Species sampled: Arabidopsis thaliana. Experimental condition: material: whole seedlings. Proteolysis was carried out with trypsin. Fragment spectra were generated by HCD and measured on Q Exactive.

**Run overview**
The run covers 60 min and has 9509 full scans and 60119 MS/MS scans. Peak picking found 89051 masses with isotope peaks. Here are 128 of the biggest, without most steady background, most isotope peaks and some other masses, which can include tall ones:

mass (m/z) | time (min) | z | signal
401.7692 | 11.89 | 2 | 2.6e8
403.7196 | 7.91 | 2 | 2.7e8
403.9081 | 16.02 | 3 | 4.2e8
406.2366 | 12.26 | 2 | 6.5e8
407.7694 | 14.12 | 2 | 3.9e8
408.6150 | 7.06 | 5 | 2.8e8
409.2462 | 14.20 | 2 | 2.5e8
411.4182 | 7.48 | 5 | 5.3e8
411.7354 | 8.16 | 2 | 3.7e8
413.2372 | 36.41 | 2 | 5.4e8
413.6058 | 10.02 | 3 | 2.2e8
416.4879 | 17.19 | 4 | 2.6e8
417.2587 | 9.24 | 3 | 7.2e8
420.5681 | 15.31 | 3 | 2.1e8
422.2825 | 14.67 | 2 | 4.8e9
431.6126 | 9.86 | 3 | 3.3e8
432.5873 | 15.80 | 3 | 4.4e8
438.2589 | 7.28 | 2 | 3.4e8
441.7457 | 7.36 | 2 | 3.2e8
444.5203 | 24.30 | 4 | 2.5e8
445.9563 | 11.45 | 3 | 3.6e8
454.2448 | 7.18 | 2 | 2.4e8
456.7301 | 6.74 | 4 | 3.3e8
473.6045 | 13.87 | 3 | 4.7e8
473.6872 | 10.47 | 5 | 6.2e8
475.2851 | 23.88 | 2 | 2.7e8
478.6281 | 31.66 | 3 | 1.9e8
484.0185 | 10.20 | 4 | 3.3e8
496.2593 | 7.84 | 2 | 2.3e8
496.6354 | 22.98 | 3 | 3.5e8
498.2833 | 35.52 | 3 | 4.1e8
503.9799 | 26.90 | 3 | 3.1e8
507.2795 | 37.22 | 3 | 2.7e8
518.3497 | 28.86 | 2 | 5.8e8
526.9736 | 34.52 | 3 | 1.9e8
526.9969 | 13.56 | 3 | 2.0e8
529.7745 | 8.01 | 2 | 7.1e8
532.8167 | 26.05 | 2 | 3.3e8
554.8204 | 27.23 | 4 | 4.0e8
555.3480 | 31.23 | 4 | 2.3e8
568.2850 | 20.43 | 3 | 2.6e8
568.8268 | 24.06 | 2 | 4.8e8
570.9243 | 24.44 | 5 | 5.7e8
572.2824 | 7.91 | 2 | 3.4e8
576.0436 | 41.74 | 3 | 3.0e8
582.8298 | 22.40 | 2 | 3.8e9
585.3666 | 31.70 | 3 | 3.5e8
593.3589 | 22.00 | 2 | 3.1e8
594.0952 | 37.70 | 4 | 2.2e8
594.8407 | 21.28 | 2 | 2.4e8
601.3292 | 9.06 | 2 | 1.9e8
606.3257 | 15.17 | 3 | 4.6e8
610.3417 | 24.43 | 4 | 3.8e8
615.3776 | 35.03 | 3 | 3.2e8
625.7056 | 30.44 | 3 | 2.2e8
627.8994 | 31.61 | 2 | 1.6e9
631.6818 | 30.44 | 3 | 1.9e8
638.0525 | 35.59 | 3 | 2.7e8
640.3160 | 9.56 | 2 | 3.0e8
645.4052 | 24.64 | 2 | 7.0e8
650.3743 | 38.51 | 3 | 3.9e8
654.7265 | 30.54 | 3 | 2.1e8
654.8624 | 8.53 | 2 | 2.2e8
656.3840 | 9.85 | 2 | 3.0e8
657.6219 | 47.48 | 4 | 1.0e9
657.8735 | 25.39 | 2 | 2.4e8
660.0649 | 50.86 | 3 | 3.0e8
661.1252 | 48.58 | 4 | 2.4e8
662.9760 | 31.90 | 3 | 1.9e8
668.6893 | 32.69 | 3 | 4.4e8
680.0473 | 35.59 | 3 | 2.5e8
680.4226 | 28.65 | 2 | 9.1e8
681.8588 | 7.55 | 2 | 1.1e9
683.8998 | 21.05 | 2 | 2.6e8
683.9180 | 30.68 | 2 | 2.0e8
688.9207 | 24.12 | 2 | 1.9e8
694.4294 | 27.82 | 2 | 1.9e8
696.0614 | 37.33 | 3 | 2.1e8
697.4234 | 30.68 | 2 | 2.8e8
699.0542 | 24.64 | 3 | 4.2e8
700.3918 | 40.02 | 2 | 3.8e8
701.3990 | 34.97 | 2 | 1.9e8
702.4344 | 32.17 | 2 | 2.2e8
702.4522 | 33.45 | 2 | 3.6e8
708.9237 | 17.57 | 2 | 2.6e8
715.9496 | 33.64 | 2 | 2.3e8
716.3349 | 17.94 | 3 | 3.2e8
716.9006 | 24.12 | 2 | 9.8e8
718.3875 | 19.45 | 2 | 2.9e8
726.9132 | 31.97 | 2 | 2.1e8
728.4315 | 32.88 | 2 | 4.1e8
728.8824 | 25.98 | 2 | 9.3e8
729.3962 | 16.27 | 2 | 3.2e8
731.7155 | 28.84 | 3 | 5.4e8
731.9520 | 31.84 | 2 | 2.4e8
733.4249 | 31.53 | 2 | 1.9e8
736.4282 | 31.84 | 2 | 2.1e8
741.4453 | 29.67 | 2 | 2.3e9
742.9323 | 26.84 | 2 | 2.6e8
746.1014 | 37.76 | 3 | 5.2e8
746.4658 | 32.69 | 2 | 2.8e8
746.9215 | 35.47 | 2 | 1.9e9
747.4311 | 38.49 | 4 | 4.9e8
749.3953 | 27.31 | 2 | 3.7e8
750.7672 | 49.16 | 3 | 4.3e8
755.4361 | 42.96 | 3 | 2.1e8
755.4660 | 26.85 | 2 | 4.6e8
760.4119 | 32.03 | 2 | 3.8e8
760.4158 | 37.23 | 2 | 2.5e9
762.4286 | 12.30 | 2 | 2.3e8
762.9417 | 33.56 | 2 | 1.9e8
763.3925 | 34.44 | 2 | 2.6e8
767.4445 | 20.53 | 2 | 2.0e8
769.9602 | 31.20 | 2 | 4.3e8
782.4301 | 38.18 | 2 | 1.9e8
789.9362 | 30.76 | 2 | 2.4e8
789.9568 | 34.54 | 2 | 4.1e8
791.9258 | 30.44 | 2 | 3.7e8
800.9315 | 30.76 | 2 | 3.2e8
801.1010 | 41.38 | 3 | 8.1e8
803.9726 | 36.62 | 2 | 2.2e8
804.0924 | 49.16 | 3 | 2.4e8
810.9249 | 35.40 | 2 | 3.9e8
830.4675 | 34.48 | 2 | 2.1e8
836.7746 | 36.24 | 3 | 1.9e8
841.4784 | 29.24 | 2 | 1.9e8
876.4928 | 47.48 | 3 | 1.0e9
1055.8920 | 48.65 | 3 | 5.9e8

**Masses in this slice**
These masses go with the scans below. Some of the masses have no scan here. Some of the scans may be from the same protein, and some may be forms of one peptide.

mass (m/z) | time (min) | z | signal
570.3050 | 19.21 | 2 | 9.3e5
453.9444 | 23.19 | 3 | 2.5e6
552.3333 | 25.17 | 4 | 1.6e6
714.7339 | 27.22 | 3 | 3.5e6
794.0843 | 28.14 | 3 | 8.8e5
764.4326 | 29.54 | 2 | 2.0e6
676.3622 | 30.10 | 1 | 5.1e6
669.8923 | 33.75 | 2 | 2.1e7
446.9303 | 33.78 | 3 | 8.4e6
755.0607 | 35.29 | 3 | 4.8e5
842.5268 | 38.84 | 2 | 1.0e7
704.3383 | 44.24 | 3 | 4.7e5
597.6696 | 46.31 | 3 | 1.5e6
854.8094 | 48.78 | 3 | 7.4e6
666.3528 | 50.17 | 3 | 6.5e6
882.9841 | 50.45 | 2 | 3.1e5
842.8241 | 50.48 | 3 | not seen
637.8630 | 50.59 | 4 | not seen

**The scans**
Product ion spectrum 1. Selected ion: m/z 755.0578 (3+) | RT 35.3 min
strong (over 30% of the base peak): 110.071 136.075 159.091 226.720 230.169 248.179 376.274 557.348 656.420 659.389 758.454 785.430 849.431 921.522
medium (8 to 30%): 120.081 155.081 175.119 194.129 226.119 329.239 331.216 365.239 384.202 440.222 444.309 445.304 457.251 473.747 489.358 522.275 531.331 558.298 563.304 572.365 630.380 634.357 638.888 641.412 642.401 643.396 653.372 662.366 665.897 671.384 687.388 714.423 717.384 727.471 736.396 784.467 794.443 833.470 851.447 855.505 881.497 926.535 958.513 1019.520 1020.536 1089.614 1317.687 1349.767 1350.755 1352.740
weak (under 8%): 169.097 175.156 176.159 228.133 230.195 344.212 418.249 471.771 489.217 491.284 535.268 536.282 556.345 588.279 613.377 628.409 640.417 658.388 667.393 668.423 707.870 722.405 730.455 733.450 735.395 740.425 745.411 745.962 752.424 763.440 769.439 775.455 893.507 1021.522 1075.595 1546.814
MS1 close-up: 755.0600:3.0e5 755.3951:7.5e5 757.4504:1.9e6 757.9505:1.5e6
Possible identities:
1. [+229.1629]-M[+15.9949]ASVTNPPMYAALLTPQGR: 99%
Source protein: Putative transferase At4g12130, mitochondrial (At4g12130, Q8L733)
Labelled peaks: 136.075 immonium Y, 175.119 y1, 230.169 cleaved tag, 440.222 y4-NH3, 457.251 y4, 535.268 b3, 558.298 y5, 634.357 b4, 653.372 y6-H2O, 671.384 y6, 707.870 y13++, 717.384 b5-H2O, 735.395 b5, 784.467 y7, 785.430 b6-CH4SO, 849.431 b6, 855.505 y8, 926.535 y9, 1089.614 y10, 1317.687 y12

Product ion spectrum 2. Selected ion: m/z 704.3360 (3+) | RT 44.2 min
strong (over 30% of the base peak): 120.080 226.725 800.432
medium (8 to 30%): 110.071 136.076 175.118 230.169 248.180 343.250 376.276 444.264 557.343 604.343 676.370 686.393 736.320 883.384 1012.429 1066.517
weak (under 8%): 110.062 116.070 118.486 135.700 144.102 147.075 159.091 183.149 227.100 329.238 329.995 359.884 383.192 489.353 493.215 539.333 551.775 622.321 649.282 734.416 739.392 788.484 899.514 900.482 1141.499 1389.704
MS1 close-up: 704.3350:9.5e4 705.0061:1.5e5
Possible identities:
1. [+229.1629]-VDIENVAEEFSC[+57.0215]WQR: 99%
Source protein: Putative transferase At4g12130, mitochondrial (At4g12130, Q8L733)
Labelled peaks: 120.080 immonium F, 159.091 immonium W, 175.118 y1, 230.169 cleaved tag, 329.238 b1, 444.264 b2, 539.333 b3-H2O, 557.343 b3, 649.282 y4, 686.393 b4, 736.320 y5, 800.432 b5, 883.384 y6, 899.514 b6, 1012.429 y7

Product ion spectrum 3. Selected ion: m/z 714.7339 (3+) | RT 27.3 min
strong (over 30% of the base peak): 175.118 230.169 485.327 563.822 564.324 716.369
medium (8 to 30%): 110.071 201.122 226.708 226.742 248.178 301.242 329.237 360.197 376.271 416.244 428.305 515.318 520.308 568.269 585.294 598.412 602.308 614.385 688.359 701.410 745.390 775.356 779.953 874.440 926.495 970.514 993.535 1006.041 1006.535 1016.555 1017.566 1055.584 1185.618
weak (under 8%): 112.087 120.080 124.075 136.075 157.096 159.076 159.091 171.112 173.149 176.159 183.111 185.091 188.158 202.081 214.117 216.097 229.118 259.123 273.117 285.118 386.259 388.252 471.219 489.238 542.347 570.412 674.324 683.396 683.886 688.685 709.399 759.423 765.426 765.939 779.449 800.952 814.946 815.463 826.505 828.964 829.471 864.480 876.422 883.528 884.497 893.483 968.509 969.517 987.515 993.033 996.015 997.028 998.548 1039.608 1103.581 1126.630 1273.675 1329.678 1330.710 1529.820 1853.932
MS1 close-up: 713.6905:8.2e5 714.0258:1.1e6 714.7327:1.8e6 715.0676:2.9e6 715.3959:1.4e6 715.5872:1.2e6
Possible identities:
1. [+229.1629]-WVVSISDSPK[+229.1629]PPSER: 99%
Source protein: 6-phosphogluconolactonase 3, chloroplastic (PGL3, Q84WW2)
Labelled peaks: 112.087 immonium R-NH3, 159.091 immonium W, 175.118 y1, 230.169 cleaved tag, 388.252 a1, 416.244 b1, 471.219 y4-NH3, 515.318 b2, 520.308 y7++, 542.347 int(SPK[+229.1629]), 563.822 y8++, 568.269 y5-NH3, 585.294 y5, 614.385 b3, 683.396 b4-H2O, 701.410 b4, 779.449 b10++, 883.528 b6-H2O, 998.548 b7-H2O, 1016.555 b7, 1039.608 y7, 1103.581 b8, 1126.630 y8

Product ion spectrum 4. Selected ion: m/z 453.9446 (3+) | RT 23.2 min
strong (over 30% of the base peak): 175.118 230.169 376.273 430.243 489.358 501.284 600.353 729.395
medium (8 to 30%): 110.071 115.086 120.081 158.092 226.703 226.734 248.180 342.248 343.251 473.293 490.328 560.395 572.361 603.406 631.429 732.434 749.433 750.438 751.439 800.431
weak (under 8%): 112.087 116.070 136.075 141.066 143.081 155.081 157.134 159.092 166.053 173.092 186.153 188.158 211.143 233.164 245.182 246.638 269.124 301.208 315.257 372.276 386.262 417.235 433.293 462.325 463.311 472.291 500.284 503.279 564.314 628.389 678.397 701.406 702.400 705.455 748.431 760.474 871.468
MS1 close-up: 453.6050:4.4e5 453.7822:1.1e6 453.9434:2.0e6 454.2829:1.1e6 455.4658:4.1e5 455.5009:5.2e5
Possible identities:
1. [+229.1629]-AEAVEAALK[+229.1629]: 99%
Source protein: 6-phosphogluconolactonase 3, chloroplastic (PGL3, Q84WW2)
Labelled peaks: 115.086 int(AA-CO), 143.081 int(AA), 230.169 cleaved tag, 245.182 y2++, 301.208 b1, 376.273 y1, 473.293 a3, 489.358 y2, 501.284 b3, 560.395 y3, 572.361 a4, 600.353 b4, 631.429 y4, 701.406 a5, 702.400 a5 isotope, 729.395 b5, 760.474 y5, 800.431 b6, 871.468 b7

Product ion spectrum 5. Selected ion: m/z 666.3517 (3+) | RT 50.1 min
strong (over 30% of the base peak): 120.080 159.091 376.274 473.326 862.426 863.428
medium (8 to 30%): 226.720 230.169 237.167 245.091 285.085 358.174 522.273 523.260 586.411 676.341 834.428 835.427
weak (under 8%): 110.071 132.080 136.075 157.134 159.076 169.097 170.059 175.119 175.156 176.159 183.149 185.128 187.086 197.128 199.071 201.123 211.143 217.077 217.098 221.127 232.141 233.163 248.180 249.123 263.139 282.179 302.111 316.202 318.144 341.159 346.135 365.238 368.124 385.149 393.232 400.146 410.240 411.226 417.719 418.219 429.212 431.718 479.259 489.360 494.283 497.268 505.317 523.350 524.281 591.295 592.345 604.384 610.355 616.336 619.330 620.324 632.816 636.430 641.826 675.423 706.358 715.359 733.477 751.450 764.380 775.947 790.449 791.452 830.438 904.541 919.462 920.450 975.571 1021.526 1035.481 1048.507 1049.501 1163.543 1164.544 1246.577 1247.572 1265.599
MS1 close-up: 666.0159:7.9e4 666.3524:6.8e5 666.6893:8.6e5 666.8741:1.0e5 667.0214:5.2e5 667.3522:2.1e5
Possible identities:
1. [+229.1629]-YEPGWWDTFLPK[+229.1629]: 99%
Source protein: Protein YCF54, chloroplastic (YCF54, Q9LVM3)
Labelled peaks: 120.080 immonium F, 136.075 immonium Y, 159.091 immonium W, 183.149 int(LP-CO), 199.071 int(DT-H2O), 211.143 int(LP), 217.077 int(DT), 221.127 int(TF-CO), 230.169 cleaved tag, 237.167 y2++, 249.123 int(TF), 302.111 int(WD), 341.159 int(PGW), 365.238 a1, 376.274 y1, 393.232 b1, 473.326 y2, 494.283 a2, 522.273 b2, 586.411 y3, 619.330 b3, 676.341 b4, 733.477 y4, 834.428 a5, 862.426 b5, 1048.507 b6, 1246.577 b8-H2O

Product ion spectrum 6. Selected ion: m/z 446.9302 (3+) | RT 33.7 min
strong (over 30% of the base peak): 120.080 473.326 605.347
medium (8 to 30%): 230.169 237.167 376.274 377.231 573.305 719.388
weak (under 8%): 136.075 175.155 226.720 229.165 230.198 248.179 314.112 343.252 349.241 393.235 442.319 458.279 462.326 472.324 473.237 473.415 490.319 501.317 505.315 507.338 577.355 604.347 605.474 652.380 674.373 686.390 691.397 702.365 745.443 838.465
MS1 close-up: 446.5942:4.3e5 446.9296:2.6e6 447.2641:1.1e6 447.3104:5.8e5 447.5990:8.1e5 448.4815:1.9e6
Possible identities:
1. [+229.1629]-FLDNFPK[+229.1629]: 99%
Source protein: Protein YCF54, chloroplastic (YCF54, Q9LVM3)
Labelled peaks: 120.080 immonium F, 230.169 cleaved tag, 237.167 y2++, 349.241 a1, 376.274 y1, 462.326 a2, 473.326 y2, 490.319 b2, 577.355 a3, 605.347 b3, 691.397 a4, 702.365 b4-NH3, 719.388 b4

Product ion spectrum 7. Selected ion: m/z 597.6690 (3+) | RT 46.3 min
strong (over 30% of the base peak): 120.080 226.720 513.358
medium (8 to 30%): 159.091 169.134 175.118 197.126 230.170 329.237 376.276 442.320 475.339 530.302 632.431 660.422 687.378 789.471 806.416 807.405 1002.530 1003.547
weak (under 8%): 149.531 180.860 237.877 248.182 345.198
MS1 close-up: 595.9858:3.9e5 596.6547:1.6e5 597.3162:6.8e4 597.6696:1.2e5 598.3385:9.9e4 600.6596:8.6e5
Possible identities:
1. [+229.1629]-VLAFEPVFENLQR: 99%
Source protein: Methyltransferase FkbM domain-containing protein (C24_LOCUS8912, A0A5S9X1Y5)
Labelled peaks: 120.080 immonium F, 169.134 int(PV-CO), 175.118 y1, 197.126 int(PV), 230.170 cleaved tag, 329.237 b1, 442.320 b2, 513.358 b3, 530.302 y4, 632.431 a4, 660.422 b4, 789.471 b5, 806.416 y6, 807.405 y6 isotope, 1002.530 y8, 1003.547 y8 isotope

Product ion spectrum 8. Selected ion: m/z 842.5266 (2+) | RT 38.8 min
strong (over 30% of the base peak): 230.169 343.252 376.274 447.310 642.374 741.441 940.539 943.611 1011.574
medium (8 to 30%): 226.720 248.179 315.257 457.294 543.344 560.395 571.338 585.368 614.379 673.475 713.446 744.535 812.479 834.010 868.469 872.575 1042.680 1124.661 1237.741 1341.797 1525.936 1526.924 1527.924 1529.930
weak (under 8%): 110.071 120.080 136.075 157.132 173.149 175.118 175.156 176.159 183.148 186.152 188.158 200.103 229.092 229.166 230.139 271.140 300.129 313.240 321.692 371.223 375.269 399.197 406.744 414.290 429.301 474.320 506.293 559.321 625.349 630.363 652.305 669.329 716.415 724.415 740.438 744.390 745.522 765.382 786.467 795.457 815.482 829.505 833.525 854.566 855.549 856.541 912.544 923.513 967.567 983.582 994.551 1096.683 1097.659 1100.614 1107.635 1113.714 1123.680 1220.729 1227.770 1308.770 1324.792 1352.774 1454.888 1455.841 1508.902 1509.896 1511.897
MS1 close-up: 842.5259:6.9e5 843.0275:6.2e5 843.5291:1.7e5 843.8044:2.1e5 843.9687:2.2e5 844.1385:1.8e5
Possible identities:
1. [+229.1629]-INNAVAQALLAK[+229.1629]: 99%
Source protein: Tryptophan synthase beta chain 1, chloroplastic (TSB1, P14671) (or a close relative)
Labelled peaks: 200.103 int(AQ), 229.092 int(NN), 230.169 cleaved tag, 271.140 int(AQA), 300.129 int(NNA), 315.257 a1, 343.252 b1, 376.274 y1, 399.197 int(NNAV), 429.301 a2, 447.310 y2, 457.294 b2, 543.344 a3, 560.395 y3, 571.338 b3, 614.379 y10++, 625.349 b4-NH3, 642.374 b4, 673.475 y4, 713.446 a5, 724.415 b5-NH3, 741.441 b5, 795.457 b6-NH3, 812.479 b6, 833.525 prec-H2O++, 834.010 prec-NH3++, 855.549 y6-NH3, 856.541 y6-NH3 isotope, 872.575 y6, 912.544 a7, 923.513 b7-NH3, 940.539 b7, 943.611 y7, 983.582 a8, 994.551 b8-NH3, 1011.574 b8, 1042.680 y8, 1096.683 y9-NH3, 1107.635 b9-NH3, 1113.714 y9, 1124.661 b9, 1237.741 b10, 1308.770 b11, 1341.797 y11

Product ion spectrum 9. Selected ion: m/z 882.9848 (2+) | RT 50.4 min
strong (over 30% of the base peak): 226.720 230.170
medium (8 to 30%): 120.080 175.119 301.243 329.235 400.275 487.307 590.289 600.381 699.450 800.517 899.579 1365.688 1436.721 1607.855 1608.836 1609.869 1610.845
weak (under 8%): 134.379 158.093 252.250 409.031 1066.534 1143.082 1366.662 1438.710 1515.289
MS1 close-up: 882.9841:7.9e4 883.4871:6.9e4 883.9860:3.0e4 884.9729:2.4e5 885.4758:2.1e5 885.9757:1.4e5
Possible identities:
1. [+229.1629]-VASLVTVFEAAASDR: 99%
Source protein: Methyltransferase FkbM domain-containing protein (C24_LOCUS8912, A0A5S9X1Y5)
Labelled peaks: 120.080 immonium F, 158.093 y1-NH3, 175.119 y1, 230.170 cleaved tag, 301.243 a1, 329.235 b1, 400.275 b2, 487.307 b3, 590.289 y6, 600.381 b4, 699.450 b5, 800.517 b6, 899.579 b7, 1066.534 y10, 1365.688 y13, 1436.721 y14

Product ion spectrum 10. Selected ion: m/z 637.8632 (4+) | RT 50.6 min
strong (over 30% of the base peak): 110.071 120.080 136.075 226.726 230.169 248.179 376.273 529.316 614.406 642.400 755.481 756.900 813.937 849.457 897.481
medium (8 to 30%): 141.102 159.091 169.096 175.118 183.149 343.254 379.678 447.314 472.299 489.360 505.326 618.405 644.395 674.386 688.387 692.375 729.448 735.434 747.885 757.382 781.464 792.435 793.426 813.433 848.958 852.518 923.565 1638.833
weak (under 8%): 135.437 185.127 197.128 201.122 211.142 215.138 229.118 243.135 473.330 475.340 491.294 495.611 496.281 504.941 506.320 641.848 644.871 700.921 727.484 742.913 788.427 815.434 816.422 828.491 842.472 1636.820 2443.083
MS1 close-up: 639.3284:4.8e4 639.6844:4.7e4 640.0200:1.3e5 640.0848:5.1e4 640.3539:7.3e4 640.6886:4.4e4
Possible identities: unidentified

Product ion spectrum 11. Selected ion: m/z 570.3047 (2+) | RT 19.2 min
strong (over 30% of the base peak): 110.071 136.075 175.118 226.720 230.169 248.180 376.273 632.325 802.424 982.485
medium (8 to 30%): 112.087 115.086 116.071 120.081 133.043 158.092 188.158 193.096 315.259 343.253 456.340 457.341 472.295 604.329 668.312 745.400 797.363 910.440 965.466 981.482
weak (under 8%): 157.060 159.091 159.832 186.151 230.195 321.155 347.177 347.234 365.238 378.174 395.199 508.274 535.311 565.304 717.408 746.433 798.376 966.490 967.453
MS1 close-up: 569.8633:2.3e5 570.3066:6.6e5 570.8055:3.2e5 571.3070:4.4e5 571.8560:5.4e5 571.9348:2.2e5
Possible identities:
1. [+229.1629]-LEC[+57.0215]LGYR: 99%
Source protein: Putative transferase At4g12130, mitochondrial (At4g12130, Q8L733)
Labelled peaks: 112.087 immonium R-NH3, 133.043 immonium C(cam), 136.075 immonium Y, 158.092 y1-NH3, 175.118 y1, 230.169 cleaved tag, 315.259 a1, 321.155 y2-NH3, 343.253 b1, 378.174 y3-NH3, 395.199 y3, 472.295 b2, 508.274 y4, 604.329 a3, 632.325 b3, 668.312 y5, 717.408 a4, 745.400 b4, 797.363 y6, 798.376 y6 isotope, 802.424 b5, 965.466 b6

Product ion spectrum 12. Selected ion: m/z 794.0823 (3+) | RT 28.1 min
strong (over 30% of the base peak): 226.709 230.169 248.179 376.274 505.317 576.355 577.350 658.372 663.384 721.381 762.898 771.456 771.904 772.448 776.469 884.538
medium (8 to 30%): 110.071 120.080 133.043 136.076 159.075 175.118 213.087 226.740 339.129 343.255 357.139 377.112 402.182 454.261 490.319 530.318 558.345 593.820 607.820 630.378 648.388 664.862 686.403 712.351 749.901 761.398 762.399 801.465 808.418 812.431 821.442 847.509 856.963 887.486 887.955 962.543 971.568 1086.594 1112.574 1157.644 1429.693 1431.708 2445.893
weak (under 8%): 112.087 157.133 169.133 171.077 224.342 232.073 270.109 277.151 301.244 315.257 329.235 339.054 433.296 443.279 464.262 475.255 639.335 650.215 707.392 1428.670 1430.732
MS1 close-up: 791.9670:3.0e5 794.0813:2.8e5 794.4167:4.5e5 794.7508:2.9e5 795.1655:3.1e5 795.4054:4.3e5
Possible identities:
1. [+229.1629]-VNSQLISN[+0.9840]AC[+57.0215]TDALSAEK[+229.1629]: 90%
Source protein: Pyrophosphate--fructose 6-phosphate 1-phosphotransferase subunit alpha 1 (PFP-ALPHA1, Q9SYP2)
Labelled peaks: 133.043 immonium C(cam), 230.169 cleaved tag, 301.244 a1, 329.235 b1, 376.274 y1, 377.112 int(C[+57.0215]TD), 443.279 b2, 505.317 y2, 530.318 b3, 558.345 y3-H2O, 576.355 y3, 630.378 a4, 658.372 b4, 663.384 y4, 771.456 b5, 772.448 b5 isotope, 776.469 y5, 847.509 y6, 884.538 b6, 962.543 y7, 971.568 b7, 1086.594 b8, 1157.644 b9

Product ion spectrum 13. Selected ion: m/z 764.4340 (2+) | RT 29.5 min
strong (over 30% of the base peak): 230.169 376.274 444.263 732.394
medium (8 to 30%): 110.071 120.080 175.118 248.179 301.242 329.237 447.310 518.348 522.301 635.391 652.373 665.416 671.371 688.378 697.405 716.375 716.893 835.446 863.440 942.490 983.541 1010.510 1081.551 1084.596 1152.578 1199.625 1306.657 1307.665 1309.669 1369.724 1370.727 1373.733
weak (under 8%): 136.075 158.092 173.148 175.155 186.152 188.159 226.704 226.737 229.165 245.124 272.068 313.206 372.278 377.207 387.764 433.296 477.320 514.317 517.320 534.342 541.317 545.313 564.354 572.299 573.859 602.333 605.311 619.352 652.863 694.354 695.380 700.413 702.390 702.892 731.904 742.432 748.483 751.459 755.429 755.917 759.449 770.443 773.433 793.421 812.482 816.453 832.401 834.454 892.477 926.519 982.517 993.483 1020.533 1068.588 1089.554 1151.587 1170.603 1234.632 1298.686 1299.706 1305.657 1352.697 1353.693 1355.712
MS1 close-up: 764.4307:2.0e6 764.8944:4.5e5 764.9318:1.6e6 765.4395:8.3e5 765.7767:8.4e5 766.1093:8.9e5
Possible identities:
1. [+229.1629]-VDTGNFFAAK[+229.1629]: 90%
Source protein: Probable amino-acid acetyltransferase NAGS1, chloroplastic (NAGS1, Q84JF4) (or a close relative)
Labelled peaks: 120.080 immonium F, 230.169 cleaved tag, 301.242 a1, 329.237 b1, 376.274 y1, 444.263 b2, 447.310 y2, 517.320 a3, 518.348 y3, 545.313 b3, 602.333 b4, 665.416 y4, 688.378 a5, 716.375 b5, 755.429 prec-H2O++, 755.917 prec-NH3++, 812.482 y5, 835.446 a6, 863.440 b6, 926.519 y6, 982.517 a7, 983.541 y7, 993.483 b7-NH3, 1010.510 b7, 1081.551 b8, 1084.596 y8, 1152.578 b9, 1199.625 y9

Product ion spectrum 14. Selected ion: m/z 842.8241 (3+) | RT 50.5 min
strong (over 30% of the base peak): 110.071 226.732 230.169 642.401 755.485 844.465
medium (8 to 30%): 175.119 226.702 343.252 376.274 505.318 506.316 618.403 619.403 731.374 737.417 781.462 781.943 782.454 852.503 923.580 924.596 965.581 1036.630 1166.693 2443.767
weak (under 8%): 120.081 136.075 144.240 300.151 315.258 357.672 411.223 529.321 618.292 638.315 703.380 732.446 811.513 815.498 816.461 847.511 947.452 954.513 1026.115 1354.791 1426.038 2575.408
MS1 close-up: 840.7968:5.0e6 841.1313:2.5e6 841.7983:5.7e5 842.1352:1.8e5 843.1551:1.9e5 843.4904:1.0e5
Possible identities:
1. [+229.1629]-LEGIIPALETSHALAYLEK[+229.1629]: 99%
Source protein: Tryptophan synthase beta chain 1, chloroplastic (TSB1, P14671)
Labelled peaks: 110.071 immonium H, 136.075 immonium Y, 230.169 cleaved tag, 300.151 int(EGI), 315.258 a1, 343.252 b1, 376.274 y1, 411.223 int(PALE), 505.318 y2, 529.321 b3, 618.403 y3, 642.401 b4, 755.485 b5, 781.462 y4, 782.454 y4 isotope, 852.503 y5, 923.580 b7, 924.596 b7 isotope, 965.581 y6

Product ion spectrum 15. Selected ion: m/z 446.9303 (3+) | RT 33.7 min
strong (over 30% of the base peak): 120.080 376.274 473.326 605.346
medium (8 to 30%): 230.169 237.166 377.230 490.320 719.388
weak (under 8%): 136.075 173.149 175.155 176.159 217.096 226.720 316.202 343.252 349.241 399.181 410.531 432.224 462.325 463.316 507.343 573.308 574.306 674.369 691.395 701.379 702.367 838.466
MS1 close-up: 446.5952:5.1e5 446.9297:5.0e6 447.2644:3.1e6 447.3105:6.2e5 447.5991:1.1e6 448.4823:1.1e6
Same precursor as scan 6 and at about the same time. Recurring here: that scan's b2, b3, b4, y1, y2 and y2++.
Possible identities:
1. [+229.1629]-FLDNFPK[+229.1629]: 99%
Source protein: Protein YCF54, chloroplastic (YCF54, Q9LVM3)
Labelled peaks: 120.080 immonium F, 230.169 cleaved tag, 237.166 y2++, 349.241 a1, 376.274 y1, 462.325 a2, 473.326 y2, 490.320 b2, 605.346 b3, 691.395 a4, 701.379 b4-H2O, 702.367 b4-NH3, 719.388 b4

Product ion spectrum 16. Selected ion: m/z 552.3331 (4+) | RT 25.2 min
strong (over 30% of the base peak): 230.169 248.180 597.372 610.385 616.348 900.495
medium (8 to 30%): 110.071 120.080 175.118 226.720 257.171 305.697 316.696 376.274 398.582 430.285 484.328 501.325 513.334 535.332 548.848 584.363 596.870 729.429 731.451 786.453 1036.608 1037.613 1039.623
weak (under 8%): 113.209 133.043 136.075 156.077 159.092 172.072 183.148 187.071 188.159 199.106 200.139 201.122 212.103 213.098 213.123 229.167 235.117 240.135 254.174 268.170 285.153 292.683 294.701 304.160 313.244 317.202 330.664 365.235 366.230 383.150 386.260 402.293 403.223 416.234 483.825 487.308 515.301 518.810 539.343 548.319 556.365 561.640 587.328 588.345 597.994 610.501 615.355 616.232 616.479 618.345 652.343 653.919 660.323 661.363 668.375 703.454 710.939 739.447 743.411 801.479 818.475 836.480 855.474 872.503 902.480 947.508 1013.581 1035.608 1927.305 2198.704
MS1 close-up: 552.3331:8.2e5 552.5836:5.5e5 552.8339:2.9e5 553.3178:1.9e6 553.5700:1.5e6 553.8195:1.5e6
Possible identities:
1. [+229.1629]-SLADLGNLPEK[+229.1629]PHK[+229.1629]: 99%
Source protein: Methyltransferase FkbM domain-containing protein (C24_LOCUS8912, A0A5S9X1Y5)
Labelled peaks: 110.071 immonium H, 172.072 int(GN), 187.071 int(AD), 230.169 cleaved tag, 235.117 int(PH), 257.171 y2++, 285.153 int(LGN), 305.697 y3++, 317.202 b1, 366.230 y5+++, 376.274 y1, 398.582 y6+++, 402.293 a2, 430.285 b2, 484.328 y4++, 487.308 int(EK[+229.1629]), 501.325 b3, 513.334 y2, 548.848 y5++, 584.363 int(PEK[+229.1629]), 597.372 y6++, 610.385 y3, 616.348 b4, 653.919 y7++, 710.939 y8++, 729.429 b5, 739.447 y9++, 786.453 b6, 818.475 int(PEK[+229.1629]PH), 872.503 a7, 900.495 b7, 1013.581 b8

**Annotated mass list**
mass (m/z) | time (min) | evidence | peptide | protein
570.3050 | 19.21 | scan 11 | [+229.1629]-LEC[+57.0215]LGYR | At4g12130
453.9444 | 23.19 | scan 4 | [+229.1629]-AEAVEAALK[+229.1629] | PGL3
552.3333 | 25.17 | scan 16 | [+229.1629]-SLADLGNLPEK[+229.1629]PHK[+229.1629] | Methyltransferase FkbM domain-containing protein (A0A5S9X1Y5)
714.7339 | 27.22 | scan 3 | [+229.1629]-WVVSISDSPK[+229.1629]PPSER | PGL3
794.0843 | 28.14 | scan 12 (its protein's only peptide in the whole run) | [+229.1629]-VNSQLISN[+0.9840]AC[+57.0215]TDALSAEK[+229.1629] | PFP-ALPHA1 (rests on one peptide)
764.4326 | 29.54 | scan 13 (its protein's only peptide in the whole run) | [+229.1629]-VDTGNFFAAK[+229.1629] | NAGS1 (or a close relative) (rests on one peptide)
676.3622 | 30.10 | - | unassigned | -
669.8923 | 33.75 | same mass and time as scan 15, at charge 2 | [+229.1629]-FLDNFPK[+229.1629] | YCF54
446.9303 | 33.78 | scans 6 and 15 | [+229.1629]-FLDNFPK[+229.1629] | YCF54
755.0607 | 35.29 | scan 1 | [+229.1629]-M[+15.9949]ASVTNPPMYAALLTPQGR | At4g12130
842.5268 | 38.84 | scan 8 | [+229.1629]-INNAVAQALLAK[+229.1629] | TSB1 (or a close relative)
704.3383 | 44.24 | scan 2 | [+229.1629]-VDIENVAEEFSC[+57.0215]WQR | At4g12130
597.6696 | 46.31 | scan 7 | [+229.1629]-VLAFEPVFENLQR | Methyltransferase FkbM domain-containing protein (A0A5S9X1Y5)
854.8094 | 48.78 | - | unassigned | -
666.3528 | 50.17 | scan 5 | [+229.1629]-YEPGWWDTFLPK[+229.1629] | YCF54
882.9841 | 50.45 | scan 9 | [+229.1629]-VASLVTVFEAAASDR | Methyltransferase FkbM domain-containing protein (A0A5S9X1Y5)
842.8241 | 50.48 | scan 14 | [+229.1629]-LEGIIPALETSHALAYLEK[+229.1629] | TSB1
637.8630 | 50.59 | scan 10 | unassigned | -

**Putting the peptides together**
- Scans 1, 2 and 11: 3 peptides of Putative transferase At4g12130, mitochondrial (At4g12130, Q8L733). These scans cover residues 79-97, 158-172 and 212-218 of its 393 residues.
- Scans 3 and 4: 2 peptides of 6-phosphogluconolactonase 3, chloroplastic (PGL3, Q84WW2). These scans cover residues 250-264 and 288-296 of its 325 residues.
- Scans 5, 6 and 15: 2 peptides of Protein YCF54, chloroplastic (YCF54, Q9LVM3). These scans cover residues 121-127 and 193-204 of its 211 residues.
- Scans 7, 9 and 16: 3 peptides of Methyltransferase FkbM domain-containing protein (C24_LOCUS8912, A0A5S9X1Y5). These scans cover residues 86-99, 156-168 and 178-192 of its 319 residues.
- Scans 8 and 14: 2 peptides of Tryptophan synthase beta chain 1, chloroplastic (TSB1, P14671). These scans cover residues 166-177 and 420-438 of its 470 residues. 1 of the peptides could also come from a close relative.